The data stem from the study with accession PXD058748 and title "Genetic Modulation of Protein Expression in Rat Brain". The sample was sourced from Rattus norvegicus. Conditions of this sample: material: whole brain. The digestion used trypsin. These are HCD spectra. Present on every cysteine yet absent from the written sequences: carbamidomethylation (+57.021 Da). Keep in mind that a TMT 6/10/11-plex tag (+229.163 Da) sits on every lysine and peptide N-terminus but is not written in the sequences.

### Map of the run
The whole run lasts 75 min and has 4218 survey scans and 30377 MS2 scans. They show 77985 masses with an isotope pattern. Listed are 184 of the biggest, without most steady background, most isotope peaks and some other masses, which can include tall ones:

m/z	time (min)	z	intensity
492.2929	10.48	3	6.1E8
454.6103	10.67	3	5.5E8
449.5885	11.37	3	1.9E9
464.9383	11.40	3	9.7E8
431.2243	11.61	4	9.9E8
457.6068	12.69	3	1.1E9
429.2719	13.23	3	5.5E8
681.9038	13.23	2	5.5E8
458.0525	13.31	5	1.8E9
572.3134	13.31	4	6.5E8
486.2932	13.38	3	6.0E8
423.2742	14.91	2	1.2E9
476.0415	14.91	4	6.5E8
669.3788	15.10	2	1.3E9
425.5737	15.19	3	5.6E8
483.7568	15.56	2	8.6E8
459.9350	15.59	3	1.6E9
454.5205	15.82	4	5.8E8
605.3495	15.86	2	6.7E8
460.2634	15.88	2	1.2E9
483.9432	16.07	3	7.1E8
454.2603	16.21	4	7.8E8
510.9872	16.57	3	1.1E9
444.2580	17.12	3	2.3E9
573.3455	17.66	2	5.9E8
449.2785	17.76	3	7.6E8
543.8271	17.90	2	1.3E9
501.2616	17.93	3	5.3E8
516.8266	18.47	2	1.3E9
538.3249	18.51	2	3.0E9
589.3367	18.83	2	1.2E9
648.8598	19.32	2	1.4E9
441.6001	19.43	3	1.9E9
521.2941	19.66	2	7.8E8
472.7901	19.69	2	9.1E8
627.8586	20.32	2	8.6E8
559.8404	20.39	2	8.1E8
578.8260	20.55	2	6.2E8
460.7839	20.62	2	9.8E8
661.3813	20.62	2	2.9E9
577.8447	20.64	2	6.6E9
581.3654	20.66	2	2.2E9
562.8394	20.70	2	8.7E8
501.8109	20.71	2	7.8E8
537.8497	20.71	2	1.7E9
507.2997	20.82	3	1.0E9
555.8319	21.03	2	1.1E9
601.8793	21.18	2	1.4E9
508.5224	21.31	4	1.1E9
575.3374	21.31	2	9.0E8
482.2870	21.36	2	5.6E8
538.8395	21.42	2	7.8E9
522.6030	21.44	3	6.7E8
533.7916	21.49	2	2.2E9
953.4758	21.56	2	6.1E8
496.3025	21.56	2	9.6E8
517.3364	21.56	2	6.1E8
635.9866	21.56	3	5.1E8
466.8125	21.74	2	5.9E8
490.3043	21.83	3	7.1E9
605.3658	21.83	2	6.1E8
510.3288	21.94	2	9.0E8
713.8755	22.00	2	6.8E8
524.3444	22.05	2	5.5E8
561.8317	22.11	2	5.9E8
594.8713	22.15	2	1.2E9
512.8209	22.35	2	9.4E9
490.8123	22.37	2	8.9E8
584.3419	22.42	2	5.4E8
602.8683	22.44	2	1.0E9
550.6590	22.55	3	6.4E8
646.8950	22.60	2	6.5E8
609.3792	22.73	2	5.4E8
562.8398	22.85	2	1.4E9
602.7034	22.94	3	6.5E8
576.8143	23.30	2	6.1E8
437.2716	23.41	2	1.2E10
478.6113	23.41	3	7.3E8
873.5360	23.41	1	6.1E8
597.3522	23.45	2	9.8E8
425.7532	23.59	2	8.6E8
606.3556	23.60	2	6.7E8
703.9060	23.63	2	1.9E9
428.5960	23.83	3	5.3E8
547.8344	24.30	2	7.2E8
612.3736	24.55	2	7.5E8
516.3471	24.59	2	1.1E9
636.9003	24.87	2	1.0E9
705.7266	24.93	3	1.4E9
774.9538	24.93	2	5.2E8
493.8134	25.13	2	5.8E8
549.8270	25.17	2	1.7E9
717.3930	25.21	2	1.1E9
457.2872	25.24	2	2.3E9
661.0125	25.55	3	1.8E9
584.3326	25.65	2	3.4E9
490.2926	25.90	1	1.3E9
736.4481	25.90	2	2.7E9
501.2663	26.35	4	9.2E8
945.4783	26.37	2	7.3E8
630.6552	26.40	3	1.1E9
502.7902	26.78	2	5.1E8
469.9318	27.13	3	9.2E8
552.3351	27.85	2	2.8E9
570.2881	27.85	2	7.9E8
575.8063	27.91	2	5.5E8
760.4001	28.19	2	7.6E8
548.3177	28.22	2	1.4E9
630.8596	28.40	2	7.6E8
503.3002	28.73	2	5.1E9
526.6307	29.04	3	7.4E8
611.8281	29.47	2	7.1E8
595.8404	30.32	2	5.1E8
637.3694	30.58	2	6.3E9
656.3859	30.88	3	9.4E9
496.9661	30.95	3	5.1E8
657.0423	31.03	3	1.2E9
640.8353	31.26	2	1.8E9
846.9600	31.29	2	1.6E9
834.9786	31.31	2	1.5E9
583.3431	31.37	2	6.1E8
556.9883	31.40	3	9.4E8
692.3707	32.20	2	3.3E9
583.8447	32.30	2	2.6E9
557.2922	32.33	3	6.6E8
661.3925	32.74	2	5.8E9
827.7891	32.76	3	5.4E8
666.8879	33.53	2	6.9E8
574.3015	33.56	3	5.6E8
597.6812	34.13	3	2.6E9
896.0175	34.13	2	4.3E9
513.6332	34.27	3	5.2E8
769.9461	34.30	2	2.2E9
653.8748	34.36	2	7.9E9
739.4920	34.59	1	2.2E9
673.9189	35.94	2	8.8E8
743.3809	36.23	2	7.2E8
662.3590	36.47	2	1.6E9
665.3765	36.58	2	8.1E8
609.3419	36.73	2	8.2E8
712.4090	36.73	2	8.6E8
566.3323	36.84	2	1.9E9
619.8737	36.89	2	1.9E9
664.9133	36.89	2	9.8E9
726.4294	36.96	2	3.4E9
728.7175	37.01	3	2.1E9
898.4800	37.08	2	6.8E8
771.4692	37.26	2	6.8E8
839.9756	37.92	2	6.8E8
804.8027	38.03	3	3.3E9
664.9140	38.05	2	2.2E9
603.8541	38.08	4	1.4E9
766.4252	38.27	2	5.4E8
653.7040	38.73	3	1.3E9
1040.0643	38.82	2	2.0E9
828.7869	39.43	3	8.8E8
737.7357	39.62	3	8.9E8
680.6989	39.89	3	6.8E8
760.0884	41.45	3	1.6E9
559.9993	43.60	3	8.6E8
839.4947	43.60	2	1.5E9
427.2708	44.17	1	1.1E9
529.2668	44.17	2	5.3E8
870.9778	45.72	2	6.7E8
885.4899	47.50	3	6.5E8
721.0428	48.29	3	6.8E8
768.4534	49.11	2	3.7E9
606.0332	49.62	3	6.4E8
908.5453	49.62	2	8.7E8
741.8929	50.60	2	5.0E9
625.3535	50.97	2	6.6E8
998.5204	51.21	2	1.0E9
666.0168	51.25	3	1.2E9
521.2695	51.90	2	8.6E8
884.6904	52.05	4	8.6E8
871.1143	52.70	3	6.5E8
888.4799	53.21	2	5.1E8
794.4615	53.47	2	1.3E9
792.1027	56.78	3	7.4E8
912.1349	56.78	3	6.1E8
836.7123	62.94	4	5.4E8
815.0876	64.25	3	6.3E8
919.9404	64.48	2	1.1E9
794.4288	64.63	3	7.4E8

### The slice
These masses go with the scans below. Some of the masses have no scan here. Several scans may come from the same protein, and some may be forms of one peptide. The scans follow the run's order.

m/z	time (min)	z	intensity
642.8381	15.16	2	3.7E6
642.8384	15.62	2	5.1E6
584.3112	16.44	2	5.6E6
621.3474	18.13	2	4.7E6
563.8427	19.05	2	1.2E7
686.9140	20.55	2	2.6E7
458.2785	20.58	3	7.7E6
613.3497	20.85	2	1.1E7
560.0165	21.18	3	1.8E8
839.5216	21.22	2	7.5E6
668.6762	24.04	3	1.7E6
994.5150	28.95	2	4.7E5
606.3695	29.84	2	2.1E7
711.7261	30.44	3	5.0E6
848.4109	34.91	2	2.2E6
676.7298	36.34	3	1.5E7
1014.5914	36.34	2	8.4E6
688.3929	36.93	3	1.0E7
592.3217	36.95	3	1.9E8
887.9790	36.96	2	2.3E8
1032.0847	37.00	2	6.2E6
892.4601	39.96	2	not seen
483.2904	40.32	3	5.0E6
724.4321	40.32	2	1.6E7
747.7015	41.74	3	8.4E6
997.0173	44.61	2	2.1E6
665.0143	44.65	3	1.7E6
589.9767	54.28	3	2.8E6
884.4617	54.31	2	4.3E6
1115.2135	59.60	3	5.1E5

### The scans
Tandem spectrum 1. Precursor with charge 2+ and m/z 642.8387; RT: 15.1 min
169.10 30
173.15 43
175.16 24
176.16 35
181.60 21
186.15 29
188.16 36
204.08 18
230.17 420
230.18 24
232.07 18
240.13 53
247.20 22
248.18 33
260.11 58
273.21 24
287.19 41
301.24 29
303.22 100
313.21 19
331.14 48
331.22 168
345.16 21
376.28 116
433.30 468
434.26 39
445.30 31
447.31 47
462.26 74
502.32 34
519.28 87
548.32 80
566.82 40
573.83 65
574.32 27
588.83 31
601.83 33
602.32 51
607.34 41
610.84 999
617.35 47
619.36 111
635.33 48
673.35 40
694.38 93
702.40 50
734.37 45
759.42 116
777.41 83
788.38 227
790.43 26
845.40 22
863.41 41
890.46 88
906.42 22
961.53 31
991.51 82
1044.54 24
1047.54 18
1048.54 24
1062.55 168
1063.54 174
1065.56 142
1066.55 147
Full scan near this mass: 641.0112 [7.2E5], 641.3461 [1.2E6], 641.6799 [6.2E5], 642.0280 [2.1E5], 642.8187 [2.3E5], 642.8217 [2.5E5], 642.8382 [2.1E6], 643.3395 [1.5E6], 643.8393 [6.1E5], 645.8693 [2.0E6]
Matched peaks:
m/z 376.28: y1
m/z 433.30: y2
m/z 548.32: y3
m/z 619.36: y4
m/z 331.22: b1
m/z 462.26: b2
m/z 519.28: b3
m/z 702.40: y5-CH4SO
m/z 759.42: y6-CH4SO
m/z 890.46: y7-CH4SO
m/z 602.32: b4-CH4SO
m/z 673.35: b5-CH4SO
m/z 788.38: b6-CH4SO
m/z 845.40: b7-CH4SO
m/z 303.22: a1
m/z 434.26: a2
m/z 610.84: precursor-CH4SO^2+
m/z 230.17: tag ion
Leading candidate: TMGM(+15.99)ADGK - 0.99

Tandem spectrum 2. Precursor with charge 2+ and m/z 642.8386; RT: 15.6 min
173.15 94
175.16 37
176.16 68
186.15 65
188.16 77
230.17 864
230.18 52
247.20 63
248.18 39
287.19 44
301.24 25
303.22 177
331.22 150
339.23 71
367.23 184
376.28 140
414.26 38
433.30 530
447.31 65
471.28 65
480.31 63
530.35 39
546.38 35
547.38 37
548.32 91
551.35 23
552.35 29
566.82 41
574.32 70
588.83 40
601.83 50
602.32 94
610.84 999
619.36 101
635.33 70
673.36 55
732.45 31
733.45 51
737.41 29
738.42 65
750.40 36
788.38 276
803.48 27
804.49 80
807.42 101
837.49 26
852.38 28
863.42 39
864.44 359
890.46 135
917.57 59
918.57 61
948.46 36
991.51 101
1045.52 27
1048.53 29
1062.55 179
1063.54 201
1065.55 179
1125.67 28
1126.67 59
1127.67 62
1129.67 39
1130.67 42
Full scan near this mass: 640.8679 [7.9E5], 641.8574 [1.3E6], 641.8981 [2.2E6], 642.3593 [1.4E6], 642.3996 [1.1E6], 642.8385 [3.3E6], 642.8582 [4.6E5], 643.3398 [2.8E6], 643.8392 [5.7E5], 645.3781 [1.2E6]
The same precursor as scan 1. A modification may sit on another residue here, which would move the fragments between the two sites. Recurring here: scan 1's b1, y1, y2, y3 and y4.
Matched peaks:
m/z 376.28: y1
m/z 433.30: y2
m/z 548.32: y3
m/z 619.36: y4
m/z 750.40: y5
m/z 807.42: y6
m/z 331.22: b1
m/z 852.38: b6
m/z 890.46: y7-CH4SO
m/z 414.26: b2-CH4SO
m/z 471.28: b3-CH4SO
m/z 602.32: b4-CH4SO
m/z 673.36: b5-CH4SO
m/z 788.38: b6-CH4SO
m/z 303.22: a1
m/z 610.84: precursor-CH4SO^2+
m/z 230.17: tag ion
Leading candidate: TM(+15.99)GMADGK - 0.99

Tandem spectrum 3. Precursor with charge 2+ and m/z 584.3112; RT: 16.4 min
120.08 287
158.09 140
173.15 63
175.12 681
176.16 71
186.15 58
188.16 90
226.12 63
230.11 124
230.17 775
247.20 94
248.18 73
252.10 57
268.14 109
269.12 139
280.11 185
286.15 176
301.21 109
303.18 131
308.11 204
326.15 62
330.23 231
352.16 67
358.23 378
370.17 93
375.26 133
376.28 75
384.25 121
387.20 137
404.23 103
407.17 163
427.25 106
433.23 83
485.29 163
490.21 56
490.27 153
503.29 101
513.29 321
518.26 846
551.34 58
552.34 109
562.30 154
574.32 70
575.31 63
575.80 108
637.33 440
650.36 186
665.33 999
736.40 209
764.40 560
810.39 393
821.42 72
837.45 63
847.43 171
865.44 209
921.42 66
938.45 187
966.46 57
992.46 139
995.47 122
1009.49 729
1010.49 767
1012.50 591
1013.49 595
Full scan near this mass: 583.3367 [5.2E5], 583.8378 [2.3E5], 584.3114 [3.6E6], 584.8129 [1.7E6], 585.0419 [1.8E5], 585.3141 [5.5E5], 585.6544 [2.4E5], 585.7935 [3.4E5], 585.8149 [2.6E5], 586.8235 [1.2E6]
Matched peaks:
m/z 175.12: y1
m/z 303.18: y2
m/z 404.23: y3
m/z 503.29: y4
m/z 650.36: y5
m/z 810.39: y6
m/z 358.23: b1
m/z 518.26: b2
m/z 665.33: b3
m/z 764.40: b4
m/z 865.44: b5
m/z 158.09: y1-NH3
m/z 286.15: y2-NH3
m/z 387.20: y3-NH3
m/z 847.43: b5-H2O
m/z 330.23: a1
m/z 490.27: a2
m/z 637.33: a3
m/z 736.40: a4
m/z 837.45: a5
m/z 575.31: precursor-H2O^2+
m/z 575.80: precursor-NH3^2+
m/z 230.11: internal TQ
m/z 280.11: internal CF-CO
m/z 308.11: internal CF
m/z 407.17: internal CFV
m/z 120.08: immonium F
m/z 230.17: tag ion
Leading candidate: QCFVTQR - 0.99

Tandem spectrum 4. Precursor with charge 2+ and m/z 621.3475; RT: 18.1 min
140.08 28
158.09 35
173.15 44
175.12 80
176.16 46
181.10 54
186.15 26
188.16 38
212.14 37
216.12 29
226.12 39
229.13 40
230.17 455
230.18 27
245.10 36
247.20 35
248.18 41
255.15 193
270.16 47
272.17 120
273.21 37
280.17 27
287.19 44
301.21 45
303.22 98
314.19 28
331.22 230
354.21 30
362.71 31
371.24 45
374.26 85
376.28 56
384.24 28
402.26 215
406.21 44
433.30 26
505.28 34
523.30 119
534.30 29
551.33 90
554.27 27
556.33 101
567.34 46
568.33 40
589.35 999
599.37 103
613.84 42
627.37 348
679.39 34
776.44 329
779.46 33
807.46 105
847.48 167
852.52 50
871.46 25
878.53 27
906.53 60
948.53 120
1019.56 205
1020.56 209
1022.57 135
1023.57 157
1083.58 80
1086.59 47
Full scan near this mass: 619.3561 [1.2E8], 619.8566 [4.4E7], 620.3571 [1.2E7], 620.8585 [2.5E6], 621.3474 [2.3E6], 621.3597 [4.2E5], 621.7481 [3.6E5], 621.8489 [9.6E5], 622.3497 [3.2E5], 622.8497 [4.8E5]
Matched peaks:
m/z 175.12: y1
m/z 272.17: y2
m/z 371.24: y3
m/z 331.22: b1
m/z 402.26: b2
m/z 556.33: b4
m/z 627.37: b5
m/z 871.46: b7
m/z 158.09: y1-NH3
m/z 255.15: y2-NH3
m/z 354.21: y3-NH3
m/z 551.33: y5-CH4SO
m/z 679.39: y7-CH4SO
m/z 776.44: y8-CH4SO
m/z 847.48: y9-CH4SO
m/z 384.24: b2-H2O
m/z 807.46: b7-CH4SO
m/z 906.53: b8-CH4SO
m/z 303.22: a1
m/z 374.26: a2
m/z 599.37: a5
m/z 589.35: precursor-CH4SO^2+
m/z 226.12: internal APG
m/z 230.17: tag ion
Leading candidate: TAPGAPM(+15.99)VPR - 0.99

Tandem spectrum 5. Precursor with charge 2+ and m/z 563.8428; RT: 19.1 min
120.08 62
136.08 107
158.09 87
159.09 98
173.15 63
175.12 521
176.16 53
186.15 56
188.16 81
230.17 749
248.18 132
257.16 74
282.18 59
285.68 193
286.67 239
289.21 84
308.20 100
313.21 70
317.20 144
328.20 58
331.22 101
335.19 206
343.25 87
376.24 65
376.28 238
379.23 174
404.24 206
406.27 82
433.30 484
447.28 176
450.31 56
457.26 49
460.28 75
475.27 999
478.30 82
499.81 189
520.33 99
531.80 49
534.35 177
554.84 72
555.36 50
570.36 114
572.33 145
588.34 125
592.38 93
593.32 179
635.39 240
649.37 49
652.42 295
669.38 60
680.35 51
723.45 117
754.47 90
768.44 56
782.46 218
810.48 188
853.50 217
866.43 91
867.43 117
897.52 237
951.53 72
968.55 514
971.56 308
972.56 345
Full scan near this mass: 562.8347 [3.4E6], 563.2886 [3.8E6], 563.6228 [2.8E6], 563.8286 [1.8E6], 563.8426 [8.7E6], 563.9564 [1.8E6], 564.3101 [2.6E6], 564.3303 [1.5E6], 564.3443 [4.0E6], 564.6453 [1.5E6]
Matched peaks:
m/z 175.12: y1
m/z 555.36: y5
m/z 652.42: y6
m/z 723.45: y7
m/z 810.48: y8
m/z 317.20: b1
m/z 404.24: b2
m/z 475.27: b3
m/z 572.33: b4
m/z 669.38: b5
m/z 782.46: b6
m/z 853.50: b7
m/z 158.09: y1-NH3
m/z 257.16: y2-NH3
m/z 328.20: y3-NH3
m/z 635.39: y6-NH3
m/z 457.26: b3-H2O
m/z 289.21: a1
m/z 376.24: a2
m/z 447.28: a3
m/z 754.47: a6
m/z 554.84: precursor-H2O^2+
m/z 282.18: internal PLA
m/z 308.20: internal PPL
m/z 379.23: internal APPL
m/z 478.30: internal PPLAV
m/z 230.17: tag ion
Leading candidate: SSAPPLAVR - 0.99

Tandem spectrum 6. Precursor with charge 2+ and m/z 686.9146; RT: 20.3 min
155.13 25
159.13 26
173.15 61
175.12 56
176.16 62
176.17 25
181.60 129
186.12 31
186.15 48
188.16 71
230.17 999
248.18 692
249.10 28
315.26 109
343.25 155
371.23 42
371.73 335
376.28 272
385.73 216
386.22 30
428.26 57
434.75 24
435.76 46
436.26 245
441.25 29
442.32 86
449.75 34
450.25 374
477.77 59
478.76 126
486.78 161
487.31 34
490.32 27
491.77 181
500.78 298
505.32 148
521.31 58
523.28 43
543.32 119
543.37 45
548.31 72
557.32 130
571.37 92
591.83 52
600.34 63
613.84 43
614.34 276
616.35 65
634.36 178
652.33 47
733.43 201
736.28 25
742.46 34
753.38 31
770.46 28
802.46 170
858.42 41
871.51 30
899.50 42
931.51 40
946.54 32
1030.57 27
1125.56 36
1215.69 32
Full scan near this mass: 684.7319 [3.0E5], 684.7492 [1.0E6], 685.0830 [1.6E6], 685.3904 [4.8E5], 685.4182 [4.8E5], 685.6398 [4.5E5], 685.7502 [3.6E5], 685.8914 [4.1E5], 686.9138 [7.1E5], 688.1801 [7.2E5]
Matched peaks:
m/z 376.28: y1
m/z 490.32: y2
m/z 802.46: y5
m/z 931.51: y6
m/z 1030.57: y7
m/z 343.25: b1
m/z 442.32: b2
m/z 571.37: b3
m/z 315.26: a1
m/z 543.37: a3
m/z 230.17: tag ion
Leading candidate: IVEPSQNK - 0.90

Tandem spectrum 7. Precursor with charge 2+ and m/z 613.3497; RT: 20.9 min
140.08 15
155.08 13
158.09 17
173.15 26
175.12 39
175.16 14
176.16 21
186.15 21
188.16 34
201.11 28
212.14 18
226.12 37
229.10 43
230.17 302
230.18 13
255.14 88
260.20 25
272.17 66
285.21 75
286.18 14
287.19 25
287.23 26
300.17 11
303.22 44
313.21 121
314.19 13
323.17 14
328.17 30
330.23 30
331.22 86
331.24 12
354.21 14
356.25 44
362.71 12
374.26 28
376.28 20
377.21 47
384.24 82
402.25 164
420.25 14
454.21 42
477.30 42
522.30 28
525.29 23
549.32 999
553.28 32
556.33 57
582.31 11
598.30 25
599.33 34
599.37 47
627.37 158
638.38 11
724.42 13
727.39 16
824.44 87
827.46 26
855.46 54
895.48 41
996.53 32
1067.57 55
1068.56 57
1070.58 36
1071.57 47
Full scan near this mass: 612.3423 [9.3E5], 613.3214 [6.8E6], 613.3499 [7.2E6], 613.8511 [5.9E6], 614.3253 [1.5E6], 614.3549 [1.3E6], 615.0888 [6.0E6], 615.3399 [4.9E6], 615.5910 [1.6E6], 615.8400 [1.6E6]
Against scan 4, the neutral mass is about 16.00 Da lighter. The peaks in common include that scan's b1, b2, b4, b5, y1 and y2. Moved by the same mass: scan 4's b7 to 855.46.
Matched peaks:
m/z 175.12: y1
m/z 272.17: y2
m/z 599.33: y5
m/z 300.17: y5^2+
m/z 727.39: y7
m/z 824.44: y8
m/z 895.48: y9
m/z 331.22: b1
m/z 402.25: b2
m/z 556.33: b4
m/z 627.37: b5
m/z 724.42: b6
m/z 855.46: b7
m/z 158.09: y1-NH3
m/z 255.14: y2-NH3
m/z 354.21: y3-NH3
m/z 582.31: y5-NH3
m/z 384.24: b2-H2O
m/z 303.22: a1
m/z 374.26: a2
m/z 599.37: a5
m/z 827.46: a7
m/z 226.12: internal APG
m/z 323.17: internal PGAP
m/z 328.17: internal PMV
m/z 454.21: internal PGAPM
m/z 553.28: internal PGAPMV
m/z 230.17: tag ion
Leading candidate: TAPGAPMVPR - 0.99

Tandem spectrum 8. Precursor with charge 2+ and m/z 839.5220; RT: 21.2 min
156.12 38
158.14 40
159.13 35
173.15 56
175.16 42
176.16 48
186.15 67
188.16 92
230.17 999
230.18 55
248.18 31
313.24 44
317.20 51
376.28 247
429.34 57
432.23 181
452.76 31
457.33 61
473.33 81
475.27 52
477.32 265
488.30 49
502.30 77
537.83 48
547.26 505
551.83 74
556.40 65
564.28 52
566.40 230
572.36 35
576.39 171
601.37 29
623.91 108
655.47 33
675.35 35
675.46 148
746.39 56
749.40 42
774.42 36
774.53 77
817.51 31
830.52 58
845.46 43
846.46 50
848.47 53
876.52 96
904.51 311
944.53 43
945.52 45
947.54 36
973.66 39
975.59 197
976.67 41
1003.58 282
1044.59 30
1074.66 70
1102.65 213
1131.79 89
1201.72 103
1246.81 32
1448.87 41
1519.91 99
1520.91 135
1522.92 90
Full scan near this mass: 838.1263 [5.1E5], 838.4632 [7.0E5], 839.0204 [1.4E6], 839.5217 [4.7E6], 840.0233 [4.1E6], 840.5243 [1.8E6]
Matched peaks:
m/z 376.28: y1
m/z 477.32: y2
m/z 576.39: y3
m/z 675.46: y4
m/z 774.53: y5
m/z 1131.79: y6
m/z 566.40: y6^2+
m/z 1246.81: y7
m/z 623.91: y7^2+
m/z 317.20: b1
m/z 432.23: b2
m/z 547.26: b3
m/z 904.51: b4
m/z 452.76: b4^2+
m/z 1003.58: b5
m/z 502.30: b5^2+
m/z 1102.65: b6
m/z 551.83: b6^2+
m/z 1201.72: b7
m/z 601.37: b7^2+
m/z 876.52: a4
m/z 975.59: a5
m/z 1074.66: a6
m/z 830.52: precursor-H2O^2+
m/z 429.34: internal KV-CO
m/z 457.33: internal KV
m/z 556.40: internal KVV
m/z 572.36: internal DKV
m/z 655.47: internal KVVV
m/z 230.17: tag ion
Leading candidate: SDDKVVVTK - 0.99

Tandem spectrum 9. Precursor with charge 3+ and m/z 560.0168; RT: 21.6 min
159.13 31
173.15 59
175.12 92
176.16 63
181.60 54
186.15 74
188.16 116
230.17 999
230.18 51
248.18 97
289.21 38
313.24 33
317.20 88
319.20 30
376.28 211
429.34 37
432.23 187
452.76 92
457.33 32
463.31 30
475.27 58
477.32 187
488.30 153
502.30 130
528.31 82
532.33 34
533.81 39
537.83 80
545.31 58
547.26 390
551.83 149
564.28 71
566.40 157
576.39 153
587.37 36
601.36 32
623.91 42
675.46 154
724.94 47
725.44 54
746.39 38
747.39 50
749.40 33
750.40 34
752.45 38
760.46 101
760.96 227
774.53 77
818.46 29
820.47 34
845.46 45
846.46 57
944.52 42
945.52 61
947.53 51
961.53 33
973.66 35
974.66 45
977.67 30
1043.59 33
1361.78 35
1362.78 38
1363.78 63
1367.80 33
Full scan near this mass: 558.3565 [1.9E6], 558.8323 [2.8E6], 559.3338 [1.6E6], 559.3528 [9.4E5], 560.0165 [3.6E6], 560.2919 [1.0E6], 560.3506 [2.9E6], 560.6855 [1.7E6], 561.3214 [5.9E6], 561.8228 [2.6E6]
Same neutral mass as scan 8, at another charge and at about the same time. The peaks in common include scan 8's b7^2+, y1, y2, y3, y4, y5, y6^2+ and y7^2+.
Matched peaks:
m/z 376.28: y1
m/z 477.32: y2
m/z 576.39: y3
m/z 675.46: y4
m/z 774.53: y5
m/z 566.40: y6^2+
m/z 623.91: y7^2+
m/z 317.20: b1
m/z 432.23: b2
m/z 547.26: b3
m/z 452.76: b4^2+
m/z 502.30: b5^2+
m/z 551.83: b6^2+
m/z 601.36: b7^2+
m/z 289.21: a1
m/z 230.17: tag ion
Leading candidate: SDDKVVVTK - 0.99

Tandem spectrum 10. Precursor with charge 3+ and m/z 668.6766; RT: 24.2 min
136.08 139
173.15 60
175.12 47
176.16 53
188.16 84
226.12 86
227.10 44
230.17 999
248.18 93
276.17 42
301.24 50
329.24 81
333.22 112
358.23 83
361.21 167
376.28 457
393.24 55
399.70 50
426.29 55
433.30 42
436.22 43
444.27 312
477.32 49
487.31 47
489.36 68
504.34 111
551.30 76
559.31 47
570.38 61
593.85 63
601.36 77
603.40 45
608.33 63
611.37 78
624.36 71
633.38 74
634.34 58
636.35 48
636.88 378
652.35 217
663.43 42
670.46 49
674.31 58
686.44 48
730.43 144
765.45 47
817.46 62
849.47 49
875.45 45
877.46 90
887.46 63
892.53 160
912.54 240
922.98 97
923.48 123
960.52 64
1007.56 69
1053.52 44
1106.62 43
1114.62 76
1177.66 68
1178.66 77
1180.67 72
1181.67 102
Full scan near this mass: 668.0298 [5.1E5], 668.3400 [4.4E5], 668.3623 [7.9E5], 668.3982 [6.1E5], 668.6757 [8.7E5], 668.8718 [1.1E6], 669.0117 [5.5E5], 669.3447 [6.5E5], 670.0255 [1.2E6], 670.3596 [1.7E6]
Matched peaks:
m/z 376.28: y1
m/z 504.34: y2
m/z 633.38: y3
m/z 730.43: y4
m/z 817.46: y5
m/z 393.24: b1
m/z 551.30: b3
m/z 652.35: b4
m/z 877.46: b6
m/z 487.31: y2-NH3
m/z 634.34: b4-H2O
m/z 624.36: a4
m/z 849.47: a6
m/z 136.08: immonium Y
m/z 230.17: tag ion
Leading candidate: YTGTPQYM(+15.99)SPEQK - 0.99

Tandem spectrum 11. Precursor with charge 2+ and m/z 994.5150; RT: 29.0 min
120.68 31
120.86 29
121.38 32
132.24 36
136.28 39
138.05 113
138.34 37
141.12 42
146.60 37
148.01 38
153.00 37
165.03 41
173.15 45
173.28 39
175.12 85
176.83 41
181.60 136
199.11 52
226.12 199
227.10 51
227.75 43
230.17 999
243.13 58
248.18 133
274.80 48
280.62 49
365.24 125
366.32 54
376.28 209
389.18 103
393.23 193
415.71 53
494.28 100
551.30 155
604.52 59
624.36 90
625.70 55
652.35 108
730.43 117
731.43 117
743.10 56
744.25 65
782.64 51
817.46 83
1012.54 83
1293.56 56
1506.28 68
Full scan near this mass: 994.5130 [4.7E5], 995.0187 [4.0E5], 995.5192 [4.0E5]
Against scan 10, this peptide measures about 15.99 Da lighter. Shared peaks include scan 10's b1, b3, b4, y1, y4 and y5.
Matched peaks:
m/z 376.28: y1
m/z 730.43: y4
m/z 817.46: y5
m/z 393.23: b1
m/z 494.28: b2
m/z 551.30: b3
m/z 652.35: b4
m/z 365.24: a1
m/z 624.36: a4
m/z 389.18: internal PQY
m/z 230.17: tag ion
Leading candidate: YTGTPQYMSPEQK - 0.99

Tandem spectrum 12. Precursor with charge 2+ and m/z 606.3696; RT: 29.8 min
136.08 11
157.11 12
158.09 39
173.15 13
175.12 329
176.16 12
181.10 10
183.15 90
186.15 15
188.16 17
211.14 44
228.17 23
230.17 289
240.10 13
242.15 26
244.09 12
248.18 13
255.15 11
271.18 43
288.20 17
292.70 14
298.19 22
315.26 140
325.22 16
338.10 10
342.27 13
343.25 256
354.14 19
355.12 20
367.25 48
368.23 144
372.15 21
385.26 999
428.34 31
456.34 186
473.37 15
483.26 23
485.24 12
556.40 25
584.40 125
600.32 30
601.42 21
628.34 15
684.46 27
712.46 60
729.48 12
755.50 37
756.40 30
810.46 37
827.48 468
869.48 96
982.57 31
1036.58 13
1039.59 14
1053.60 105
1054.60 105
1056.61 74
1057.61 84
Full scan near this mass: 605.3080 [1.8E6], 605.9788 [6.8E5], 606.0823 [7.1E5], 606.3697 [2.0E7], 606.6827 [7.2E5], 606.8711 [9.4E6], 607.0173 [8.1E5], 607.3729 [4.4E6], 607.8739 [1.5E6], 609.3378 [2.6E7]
Matched peaks:
m/z 175.12: y1
m/z 288.20: y2
m/z 385.26: y3
m/z 628.34: y5
m/z 756.40: y6
m/z 869.48: y7
m/z 343.25: b1
m/z 456.34: b2
m/z 584.40: b3
m/z 712.46: b4
m/z 827.48: b5
m/z 157.11: y1-H2O
m/z 158.09: y1-NH3
m/z 271.18: y2-NH3
m/z 367.25: y3-H2O
m/z 368.23: y3-NH3
m/z 483.26: y4-NH3
m/z 810.46: b5-NH3
m/z 315.26: a1
m/z 428.34: a2
m/z 556.40: a3
m/z 684.46: a4
m/z 183.15: internal PL-CO
m/z 211.14: internal PL
m/z 242.15: internal IQ
m/z 244.09: internal QD
m/z 372.15: internal QQD
m/z 485.24: internal IQQD
m/z 230.17: tag ion
Leading candidate: IIQQDPLR - 0.99

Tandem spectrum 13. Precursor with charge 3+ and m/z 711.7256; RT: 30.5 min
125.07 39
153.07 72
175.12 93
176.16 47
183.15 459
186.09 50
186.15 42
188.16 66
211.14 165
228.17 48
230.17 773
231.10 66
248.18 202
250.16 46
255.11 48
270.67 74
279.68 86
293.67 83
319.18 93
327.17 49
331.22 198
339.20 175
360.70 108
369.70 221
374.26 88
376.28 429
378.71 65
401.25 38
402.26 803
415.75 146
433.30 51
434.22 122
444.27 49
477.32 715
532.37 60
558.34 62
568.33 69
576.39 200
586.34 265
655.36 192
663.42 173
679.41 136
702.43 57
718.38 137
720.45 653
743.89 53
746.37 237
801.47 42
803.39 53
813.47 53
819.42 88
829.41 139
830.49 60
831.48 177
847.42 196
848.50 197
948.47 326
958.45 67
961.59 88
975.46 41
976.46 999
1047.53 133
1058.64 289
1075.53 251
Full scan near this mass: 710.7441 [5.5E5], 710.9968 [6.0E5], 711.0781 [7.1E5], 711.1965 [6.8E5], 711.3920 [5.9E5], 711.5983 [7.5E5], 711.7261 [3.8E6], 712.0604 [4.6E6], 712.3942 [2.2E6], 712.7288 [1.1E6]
Matched peaks:
m/z 376.28: y1
m/z 477.32: y2
m/z 576.39: y3
m/z 663.42: y4
m/z 720.45: y5
m/z 848.50: y6
m/z 961.59: y7
m/z 1058.64: y8
m/z 331.22: b1
m/z 402.26: b2
m/z 586.34: b4
m/z 746.37: b5
m/z 847.42: b6
m/z 976.46: b7
m/z 1075.53: b8
m/z 702.43: y5-H2O
m/z 830.49: y6-H2O
m/z 831.48: y6-NH3
m/z 415.75: y6-H2O^2+
m/z 568.33: b4-H2O
m/z 829.41: b6-H2O
m/z 958.45: b7-H2O
m/z 374.26: a2
m/z 558.34: a4
m/z 718.38: a5
m/z 819.42: a6
m/z 948.47: a7
m/z 1047.53: a8
m/z 183.15: internal PL-CO
m/z 186.09: internal QG
m/z 211.14: internal PL
m/z 231.10: internal TE
m/z 339.20: internal PLQ
m/z 230.17: tag ion
Leading candidate: TAPSCTEVPLQGSVTK - 0.99

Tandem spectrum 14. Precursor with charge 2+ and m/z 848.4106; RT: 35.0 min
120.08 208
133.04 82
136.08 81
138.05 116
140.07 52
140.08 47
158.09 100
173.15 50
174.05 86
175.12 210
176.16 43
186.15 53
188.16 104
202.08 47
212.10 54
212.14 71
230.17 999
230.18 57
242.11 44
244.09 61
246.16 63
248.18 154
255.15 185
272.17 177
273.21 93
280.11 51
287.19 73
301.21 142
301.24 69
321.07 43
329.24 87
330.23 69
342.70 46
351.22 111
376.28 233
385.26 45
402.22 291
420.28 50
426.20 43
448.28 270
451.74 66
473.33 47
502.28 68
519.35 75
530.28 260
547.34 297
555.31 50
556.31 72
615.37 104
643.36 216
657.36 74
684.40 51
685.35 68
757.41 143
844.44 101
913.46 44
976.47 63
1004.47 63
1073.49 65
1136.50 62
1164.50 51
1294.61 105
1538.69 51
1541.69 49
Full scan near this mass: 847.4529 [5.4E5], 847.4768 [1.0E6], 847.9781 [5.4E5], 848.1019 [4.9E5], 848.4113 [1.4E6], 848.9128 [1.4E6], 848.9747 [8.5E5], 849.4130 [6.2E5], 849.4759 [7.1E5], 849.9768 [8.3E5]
Matched peaks:
m/z 175.12: y1
m/z 272.17: y2
m/z 385.26: y3
m/z 1294.61: y10
m/z 287.19: b1
m/z 402.22: b2
m/z 530.28: b3
m/z 643.36: b4
m/z 757.41: b5
m/z 844.44: b6
m/z 1004.47: b7
m/z 1164.50: b8
m/z 158.09: y1-NH3
m/z 255.15: y2-NH3
m/z 502.28: a3
m/z 615.37: a4
m/z 976.47: a7
m/z 1136.50: a8
m/z 120.08: immonium F
m/z 133.04: immonium C(cam)
m/z 230.17: tag ion
Leading candidate: GDQLNSCCFLPR - 0.99

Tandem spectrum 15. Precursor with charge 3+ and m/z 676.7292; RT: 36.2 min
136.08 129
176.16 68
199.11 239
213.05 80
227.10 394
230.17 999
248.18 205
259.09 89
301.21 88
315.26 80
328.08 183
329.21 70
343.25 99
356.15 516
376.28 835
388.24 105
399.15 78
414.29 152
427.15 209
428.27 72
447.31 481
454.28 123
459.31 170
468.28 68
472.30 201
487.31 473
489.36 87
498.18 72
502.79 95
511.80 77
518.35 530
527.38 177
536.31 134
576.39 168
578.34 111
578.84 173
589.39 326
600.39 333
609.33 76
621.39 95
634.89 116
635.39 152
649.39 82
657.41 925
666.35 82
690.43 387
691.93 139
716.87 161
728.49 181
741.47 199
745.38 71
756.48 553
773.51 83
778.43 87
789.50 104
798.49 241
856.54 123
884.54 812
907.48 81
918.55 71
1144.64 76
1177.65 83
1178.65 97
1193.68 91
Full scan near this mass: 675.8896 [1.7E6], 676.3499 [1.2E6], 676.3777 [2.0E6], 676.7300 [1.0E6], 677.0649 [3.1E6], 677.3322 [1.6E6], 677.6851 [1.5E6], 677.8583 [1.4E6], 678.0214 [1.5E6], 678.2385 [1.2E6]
Matched peaks:
m/z 376.28: y1
m/z 447.31: y2
m/z 518.35: y3
m/z 589.39: y4
m/z 690.43: y5
m/z 789.50: y6
m/z 918.55: y7
m/z 1144.64: y9
m/z 388.24: b2
m/z 487.31: b3
m/z 600.39: b4
m/z 657.41: b5
m/z 756.48: b6
m/z 884.54: b7
m/z 459.31: a3
m/z 728.49: a6
m/z 856.54: a7
m/z 199.11: internal PE-CO
m/z 227.10: internal PE
m/z 259.09: internal EE
m/z 356.15: internal PEE
m/z 230.17: tag ion
Leading candidate: TGVIGVQPEEVTAAAK - 0.99

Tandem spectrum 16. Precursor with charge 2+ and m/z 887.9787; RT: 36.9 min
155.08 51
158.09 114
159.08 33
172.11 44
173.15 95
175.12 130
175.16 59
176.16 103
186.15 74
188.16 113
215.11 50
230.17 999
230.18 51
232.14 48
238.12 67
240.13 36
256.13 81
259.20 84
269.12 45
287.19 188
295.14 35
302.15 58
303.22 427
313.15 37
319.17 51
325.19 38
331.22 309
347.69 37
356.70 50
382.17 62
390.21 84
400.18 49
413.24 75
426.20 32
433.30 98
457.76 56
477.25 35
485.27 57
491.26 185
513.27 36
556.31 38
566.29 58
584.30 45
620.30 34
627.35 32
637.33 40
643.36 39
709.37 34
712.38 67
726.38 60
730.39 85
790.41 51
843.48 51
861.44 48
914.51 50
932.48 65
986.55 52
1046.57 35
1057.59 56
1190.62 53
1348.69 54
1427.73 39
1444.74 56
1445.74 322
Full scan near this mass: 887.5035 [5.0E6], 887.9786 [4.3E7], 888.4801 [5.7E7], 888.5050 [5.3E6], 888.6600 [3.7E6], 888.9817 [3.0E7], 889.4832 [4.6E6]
Matched peaks:
m/z 175.12: y1
m/z 232.14: y2
m/z 319.17: y3
m/z 390.21: y4
m/z 491.26: y5
m/z 620.30: y6
m/z 790.41: y8
m/z 861.44: y9
m/z 932.48: y10
m/z 1444.74: y16
m/z 331.22: b1
m/z 643.36: b5
m/z 730.39: b6
m/z 843.48: b7
m/z 914.51: b8
m/z 158.09: y1-NH3
m/z 215.11: y2-NH3
m/z 302.15: y3-NH3
m/z 712.38: b6-H2O
m/z 303.22: a1
m/z 238.12: internal PGT-H2O
m/z 256.13: internal PGT
m/z 313.15: internal PGTG
m/z 400.18: internal PGTGS
m/z 513.27: internal PGTGSL
m/z 230.17: tag ion
Leading candidate: TPGTGSLAAAVETASGR - 0.99

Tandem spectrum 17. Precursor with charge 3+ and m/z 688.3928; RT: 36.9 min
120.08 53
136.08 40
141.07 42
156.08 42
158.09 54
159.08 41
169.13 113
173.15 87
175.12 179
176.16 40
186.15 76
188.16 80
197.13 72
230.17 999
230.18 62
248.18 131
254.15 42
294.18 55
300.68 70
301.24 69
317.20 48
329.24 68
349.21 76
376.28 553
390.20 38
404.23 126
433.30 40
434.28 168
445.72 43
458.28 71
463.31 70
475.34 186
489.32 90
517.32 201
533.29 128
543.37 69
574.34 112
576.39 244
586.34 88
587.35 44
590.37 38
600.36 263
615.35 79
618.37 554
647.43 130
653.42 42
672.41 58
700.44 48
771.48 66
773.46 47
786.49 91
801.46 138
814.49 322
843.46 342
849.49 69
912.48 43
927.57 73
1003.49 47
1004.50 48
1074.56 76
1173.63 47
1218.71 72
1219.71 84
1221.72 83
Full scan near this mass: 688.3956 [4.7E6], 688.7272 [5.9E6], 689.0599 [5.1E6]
Matched peaks:
m/z 376.28: y1
m/z 475.34: y2
m/z 576.39: y3
m/z 647.43: y4
m/z 849.49: y6
m/z 317.20: b1
m/z 404.23: b2
m/z 517.32: b3
m/z 618.37: b4
m/z 814.49: b6
m/z 927.57: b7
m/z 600.36: b4-H2O
m/z 489.32: a3
m/z 590.37: a4
m/z 786.49: a6
m/z 230.17: tag ion
Leading candidate: SSLTPVLGTESDATVK - 0.99

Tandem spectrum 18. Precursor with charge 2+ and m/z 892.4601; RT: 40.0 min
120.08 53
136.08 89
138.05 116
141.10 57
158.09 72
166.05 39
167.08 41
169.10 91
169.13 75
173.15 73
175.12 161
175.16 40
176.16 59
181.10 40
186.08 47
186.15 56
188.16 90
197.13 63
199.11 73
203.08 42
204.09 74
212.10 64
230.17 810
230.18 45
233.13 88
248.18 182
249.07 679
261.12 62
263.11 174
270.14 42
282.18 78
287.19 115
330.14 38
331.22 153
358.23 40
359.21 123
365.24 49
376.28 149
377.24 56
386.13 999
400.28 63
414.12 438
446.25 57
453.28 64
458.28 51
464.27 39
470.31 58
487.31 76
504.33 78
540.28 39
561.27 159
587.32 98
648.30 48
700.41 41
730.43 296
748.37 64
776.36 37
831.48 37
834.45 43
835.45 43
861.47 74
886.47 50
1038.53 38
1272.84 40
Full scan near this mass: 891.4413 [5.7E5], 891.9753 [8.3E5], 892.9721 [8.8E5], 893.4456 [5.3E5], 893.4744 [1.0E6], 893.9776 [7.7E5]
Matched peaks:
m/z 175.12: y1
m/z 359.21: b1
m/z 458.28: b2
m/z 587.32: b3
m/z 700.41: b4
m/z 886.47: b6
m/z 158.09: y1-NH3
m/z 834.45: y7-CH4SO
m/z 331.22: a1
m/z 120.08: immonium F
m/z 230.17: tag ion
m/z 835.45: y7-CH4SO M+1
Leading candidate: EVELADSM(+15.99)QTLFR - 0.90

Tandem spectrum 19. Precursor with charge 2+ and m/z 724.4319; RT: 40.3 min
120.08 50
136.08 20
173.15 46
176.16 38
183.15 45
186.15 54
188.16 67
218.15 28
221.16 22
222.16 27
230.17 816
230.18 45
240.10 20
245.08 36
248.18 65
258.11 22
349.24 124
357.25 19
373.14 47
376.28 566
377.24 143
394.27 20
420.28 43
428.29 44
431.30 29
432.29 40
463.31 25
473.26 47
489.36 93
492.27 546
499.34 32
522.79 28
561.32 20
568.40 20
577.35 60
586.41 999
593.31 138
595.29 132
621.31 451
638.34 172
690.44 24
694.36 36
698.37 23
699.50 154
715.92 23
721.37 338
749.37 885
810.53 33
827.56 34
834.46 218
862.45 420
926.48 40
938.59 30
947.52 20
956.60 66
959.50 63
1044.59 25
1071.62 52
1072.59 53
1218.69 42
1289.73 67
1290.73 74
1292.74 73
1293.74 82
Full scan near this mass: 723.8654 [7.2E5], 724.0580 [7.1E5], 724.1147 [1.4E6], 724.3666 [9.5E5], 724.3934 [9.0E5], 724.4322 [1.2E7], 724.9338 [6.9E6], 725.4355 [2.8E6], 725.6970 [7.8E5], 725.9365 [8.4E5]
Matched peaks:
m/z 376.28: y1
m/z 489.36: y2
m/z 586.41: y3
m/z 699.50: y4
m/z 827.56: y5
m/z 956.60: y6
m/z 1071.62: y7
m/z 377.24: b1
m/z 492.27: b2
m/z 621.31: b3
m/z 749.37: b4
m/z 862.45: b5
m/z 959.50: b6
m/z 1072.59: b7
m/z 568.40: y3-H2O
m/z 810.53: y5-NH3
m/z 938.59: y6-H2O
m/z 349.24: a1
m/z 593.31: a3
m/z 721.37: a4
m/z 834.46: a5
m/z 1044.59: a7
m/z 715.92: precursor-NH3^2+
m/z 240.10: internal EQ-H2O
m/z 245.08: internal DE
m/z 258.11: internal EQ
m/z 373.14: internal DEQ
m/z 120.08: immonium F
m/z 230.17: tag ion
Leading candidate: FDEQLPIK - 0.99
Probable second peptide in the scan: ENPQLDISPPCLGGSK (3+), giving y2 463.31, b2 473.26, y4 577.35, y5 690.44, b4 698.37, b6 926.48, y7 947.52

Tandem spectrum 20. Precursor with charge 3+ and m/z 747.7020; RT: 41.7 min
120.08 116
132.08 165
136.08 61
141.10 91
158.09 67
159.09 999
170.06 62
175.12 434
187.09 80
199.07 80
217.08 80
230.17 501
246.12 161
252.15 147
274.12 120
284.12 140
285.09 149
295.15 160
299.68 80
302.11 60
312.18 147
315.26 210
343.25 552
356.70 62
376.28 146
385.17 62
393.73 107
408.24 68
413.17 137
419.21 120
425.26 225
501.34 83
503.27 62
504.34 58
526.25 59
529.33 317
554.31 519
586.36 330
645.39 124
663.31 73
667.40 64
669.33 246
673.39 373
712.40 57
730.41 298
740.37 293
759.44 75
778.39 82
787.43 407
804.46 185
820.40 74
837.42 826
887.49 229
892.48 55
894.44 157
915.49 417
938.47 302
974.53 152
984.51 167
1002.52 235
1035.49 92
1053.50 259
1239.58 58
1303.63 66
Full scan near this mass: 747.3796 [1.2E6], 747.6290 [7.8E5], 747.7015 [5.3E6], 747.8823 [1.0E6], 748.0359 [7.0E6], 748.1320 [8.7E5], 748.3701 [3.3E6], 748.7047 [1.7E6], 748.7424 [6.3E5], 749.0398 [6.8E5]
Matched peaks:
m/z 175.12: y1
m/z 312.18: y2
m/z 425.26: y3
m/z 554.31: y4
m/z 669.33: y5
m/z 740.37: y6
m/z 837.42: y7
m/z 419.21: y7^2+
m/z 938.47: y8
m/z 1053.50: y9
m/z 1239.58: y10
m/z 343.25: b1
m/z 529.33: b2
m/z 586.36: b3
m/z 673.39: b4
m/z 730.41: b5
m/z 787.43: b6
m/z 915.49: b7
m/z 1002.52: b8
m/z 1303.63: b10
m/z 158.09: y1-NH3
m/z 295.15: y2-NH3
m/z 408.24: y3-NH3
m/z 820.40: y7-NH3
m/z 1035.49: y9-H2O
m/z 712.40: b5-H2O
m/z 984.51: b8-H2O
m/z 315.26: a1
m/z 501.34: a2
m/z 645.39: a4
m/z 759.44: a6
m/z 887.49: a7
m/z 974.53: a8
m/z 199.07: internal DT-H2O
m/z 217.08: internal DT
m/z 246.12: internal SW-CO
m/z 274.12: internal SW
m/z 284.12: internal PAD
m/z 302.11: internal WD
m/z 385.17: internal DTPA
m/z 413.17: internal PADE
m/z 526.25: internal PADEL
m/z 663.31: internal PADELH
m/z 159.09: immonium W
m/z 230.17: tag ion
Leading candidate: LWGSGGQSWDTPADELHR - 0.99

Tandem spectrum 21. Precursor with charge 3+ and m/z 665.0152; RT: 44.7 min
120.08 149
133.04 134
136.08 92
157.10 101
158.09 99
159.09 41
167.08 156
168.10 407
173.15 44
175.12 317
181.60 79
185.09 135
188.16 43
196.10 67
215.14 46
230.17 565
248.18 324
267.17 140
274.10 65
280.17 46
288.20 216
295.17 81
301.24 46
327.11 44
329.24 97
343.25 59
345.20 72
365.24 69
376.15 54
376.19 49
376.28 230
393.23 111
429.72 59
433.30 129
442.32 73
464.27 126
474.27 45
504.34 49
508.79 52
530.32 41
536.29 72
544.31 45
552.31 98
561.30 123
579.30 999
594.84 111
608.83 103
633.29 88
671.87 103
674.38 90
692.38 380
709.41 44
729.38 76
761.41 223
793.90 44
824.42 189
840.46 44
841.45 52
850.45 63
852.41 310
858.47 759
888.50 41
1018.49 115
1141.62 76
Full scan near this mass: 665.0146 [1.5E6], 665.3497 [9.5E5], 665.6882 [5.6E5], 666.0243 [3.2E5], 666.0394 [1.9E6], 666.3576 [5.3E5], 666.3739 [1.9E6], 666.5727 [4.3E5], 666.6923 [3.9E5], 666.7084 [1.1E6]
Matched peaks:
m/z 175.12: y1
m/z 288.20: y2
m/z 474.27: y4
m/z 561.30: y5
m/z 674.38: y6
m/z 761.41: y7
m/z 858.47: y8
m/z 1141.62: y11
m/z 393.23: b1
m/z 464.27: b2
m/z 579.30: b3
m/z 692.38: b4
m/z 852.41: b5
m/z 158.09: y1-NH3
m/z 840.46: y8-H2O
m/z 841.45: y8-NH3
m/z 1018.49: b7-H2O
m/z 365.24: a1
m/z 824.42: a5
m/z 157.10: internal PS-CO
m/z 167.08: internal PS-H2O
m/z 185.09: internal PS
m/z 274.10: internal SGE
m/z 133.04: immonium C(cam)
m/z 136.08: immonium Y
m/z 230.17: tag ion
Leading candidate: YADLCPSVPSLSGEIR - 0.99

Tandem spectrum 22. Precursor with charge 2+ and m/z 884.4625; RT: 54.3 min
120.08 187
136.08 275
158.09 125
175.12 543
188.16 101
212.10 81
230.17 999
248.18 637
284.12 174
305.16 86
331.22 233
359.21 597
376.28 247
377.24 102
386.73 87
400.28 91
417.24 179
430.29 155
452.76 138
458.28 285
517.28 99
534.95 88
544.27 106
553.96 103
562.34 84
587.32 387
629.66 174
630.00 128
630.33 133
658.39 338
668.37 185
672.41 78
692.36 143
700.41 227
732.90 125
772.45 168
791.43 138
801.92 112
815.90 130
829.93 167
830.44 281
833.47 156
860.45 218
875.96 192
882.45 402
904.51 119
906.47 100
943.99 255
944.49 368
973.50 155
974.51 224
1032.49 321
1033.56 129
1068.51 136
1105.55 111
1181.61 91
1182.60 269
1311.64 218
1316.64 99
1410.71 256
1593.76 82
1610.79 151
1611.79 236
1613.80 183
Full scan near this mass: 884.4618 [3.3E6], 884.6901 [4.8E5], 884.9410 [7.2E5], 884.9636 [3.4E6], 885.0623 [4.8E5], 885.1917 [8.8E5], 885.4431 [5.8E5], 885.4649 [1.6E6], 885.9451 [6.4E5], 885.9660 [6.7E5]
Compared with scan 18, the neutral mass is about 16.00 Da lighter. Shared peaks include scan 18's b1, b2, b3, b4 and y1.
Matched peaks:
m/z 175.12: y1
m/z 882.45: y7
m/z 1068.51: y9
m/z 1181.61: y10
m/z 359.21: b1
m/z 458.28: b2
m/z 587.32: b3
m/z 700.41: b4
m/z 973.50: b7
m/z 158.09: y1-NH3
m/z 305.16: y2-NH3
m/z 331.22: a1
m/z 430.29: a2
m/z 672.41: a4
m/z 120.08: immonium F
m/z 230.17: tag ion
Leading candidate: EVELADSMQTLFR - 0.99

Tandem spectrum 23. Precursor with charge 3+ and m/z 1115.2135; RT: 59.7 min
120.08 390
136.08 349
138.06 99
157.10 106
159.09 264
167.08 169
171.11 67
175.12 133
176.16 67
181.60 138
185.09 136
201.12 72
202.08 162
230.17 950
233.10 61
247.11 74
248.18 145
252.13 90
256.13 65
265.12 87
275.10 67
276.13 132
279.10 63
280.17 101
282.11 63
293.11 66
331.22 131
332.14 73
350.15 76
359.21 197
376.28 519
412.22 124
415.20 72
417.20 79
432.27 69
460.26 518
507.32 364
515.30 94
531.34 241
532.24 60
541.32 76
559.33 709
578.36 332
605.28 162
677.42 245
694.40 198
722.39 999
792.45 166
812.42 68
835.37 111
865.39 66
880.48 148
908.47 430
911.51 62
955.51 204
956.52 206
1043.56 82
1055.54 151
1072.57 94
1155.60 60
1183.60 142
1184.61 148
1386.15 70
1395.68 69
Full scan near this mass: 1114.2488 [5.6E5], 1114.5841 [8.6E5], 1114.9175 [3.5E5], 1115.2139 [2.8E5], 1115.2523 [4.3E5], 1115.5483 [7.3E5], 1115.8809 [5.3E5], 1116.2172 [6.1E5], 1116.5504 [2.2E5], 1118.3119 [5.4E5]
Matched peaks:
m/z 376.28: y1
m/z 507.32: y2
m/z 578.36: y3
m/z 677.42: y4
m/z 792.45: y5
m/z 955.51: y6
m/z 359.21: b1
m/z 460.26: b2
m/z 559.33: b3
m/z 722.39: b4
m/z 908.47: b5
m/z 1055.54: b6
m/z 1183.60: b7
m/z 541.32: b3-H2O
m/z 331.22: a1
m/z 432.27: a2
m/z 531.34: a3
m/z 694.40: a4
m/z 880.48: a5
m/z 1155.60: a7
m/z 157.10: internal PS-CO
m/z 167.08: internal PS-H2O
m/z 171.11: internal VA
m/z 185.09: internal PS
m/z 201.12: internal TV
m/z 202.08: internal NS
m/z 265.12: internal YE-CO
m/z 275.10: internal YE-H2O
m/z 276.13: internal FQ
m/z 279.10: internal YD
m/z 293.11: internal YE
m/z 350.15: internal YW
m/z 412.22: internal PSLN
m/z 415.20: internal NSNV
m/z 120.08: immonium F
m/z 136.08: immonium Y
m/z 159.09: immonium W
m/z 230.17: tag ion
m/z 956.52: y6 M+1
m/z 1184.61: b7 M+1
Leading candidate: ETVYWFQYESDPSLNSNVYDVAMK - 0.99

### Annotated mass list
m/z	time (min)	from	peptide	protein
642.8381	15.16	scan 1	TMGM(+15.99)ADGK	Vcpip1
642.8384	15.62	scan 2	TM(+15.99)GMADGK	Vcpip1
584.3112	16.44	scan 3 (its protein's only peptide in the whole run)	QCFVTQR	Lrrtm1 (rests on one peptide)
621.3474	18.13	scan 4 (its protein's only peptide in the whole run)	TAPGAPM(+15.99)VPR	Sart3 (rests on one peptide)
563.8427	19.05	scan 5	SSAPPLAVR	Prr36
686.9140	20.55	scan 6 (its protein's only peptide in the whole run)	IVEPSQNK	Znhit3 (rests on one peptide)
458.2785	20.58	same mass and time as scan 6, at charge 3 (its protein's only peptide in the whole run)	IVEPSQNK	Znhit3 (rests on one peptide)
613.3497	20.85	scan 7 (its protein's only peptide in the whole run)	TAPGAPMVPR	Sart3 (rests on one peptide)
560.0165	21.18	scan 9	SDDKVVVTK	Nefm
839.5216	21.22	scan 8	SDDKVVVTK	Nefm
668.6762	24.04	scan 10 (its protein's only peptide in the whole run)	YTGTPQYM(+15.99)SPEQK	Eif2ak2 (rests on one peptide)
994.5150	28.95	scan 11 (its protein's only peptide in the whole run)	YTGTPQYMSPEQK	Eif2ak2 (rests on one peptide)
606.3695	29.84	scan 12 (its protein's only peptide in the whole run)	IIQQDPLR	Slc27a4 (rests on one peptide)
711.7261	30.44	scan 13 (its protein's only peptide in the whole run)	TAPSCTEVPLQGSVTK	Mkrn1 (rests on one peptide)
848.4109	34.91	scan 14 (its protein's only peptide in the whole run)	GDQLNSCCFLPR	Snx11 (rests on one peptide)
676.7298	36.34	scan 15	TGVIGVQPEEVTAAAK	Vcpip1
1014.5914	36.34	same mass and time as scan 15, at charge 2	TGVIGVQPEEVTAAAK	Vcpip1
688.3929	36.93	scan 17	SSLTPVLGTESDATVK	Mylk
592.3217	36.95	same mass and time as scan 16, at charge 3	TPGTGSLAAAVETASGR	Pdxp
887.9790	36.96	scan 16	TPGTGSLAAAVETASGR	Pdxp
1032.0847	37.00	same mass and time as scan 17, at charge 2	SSLTPVLGTESDATVK	Mylk
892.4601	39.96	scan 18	EVELADSM(+15.99)QTLFR	Nf1
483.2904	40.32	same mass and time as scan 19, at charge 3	FDEQLPIK	Nf1
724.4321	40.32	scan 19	FDEQLPIK	Nf1
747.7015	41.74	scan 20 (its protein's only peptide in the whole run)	LWGSGGQSWDTPADELHR	Spata2L (rests on one peptide)
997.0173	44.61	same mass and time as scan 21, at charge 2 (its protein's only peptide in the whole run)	YADLCPSVPSLSGEIR	Pja2 (rests on one peptide)
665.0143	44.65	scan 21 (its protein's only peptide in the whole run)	YADLCPSVPSLSGEIR	Pja2 (rests on one peptide)
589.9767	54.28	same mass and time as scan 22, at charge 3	EVELADSMQTLFR	Nf1
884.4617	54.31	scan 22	EVELADSMQTLFR	Nf1
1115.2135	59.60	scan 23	ETVYWFQYESDPSLNSNVYDVAMK	Vcpip1

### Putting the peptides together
- Scans 1, 2, 15 and 23: 3 peptides of Deubiquitinating protein VCPIP1 (Vcpip1, Q8CF97). These scans cover residues 442-457, 604-627 and 930-937 of its 1221 residues.
- Scans 18, 19 and 22: 2 peptides of Neurofibromin (Nf1, P97526). These scans cover residues 17-24 and 1266-1278 of its 2820 residues.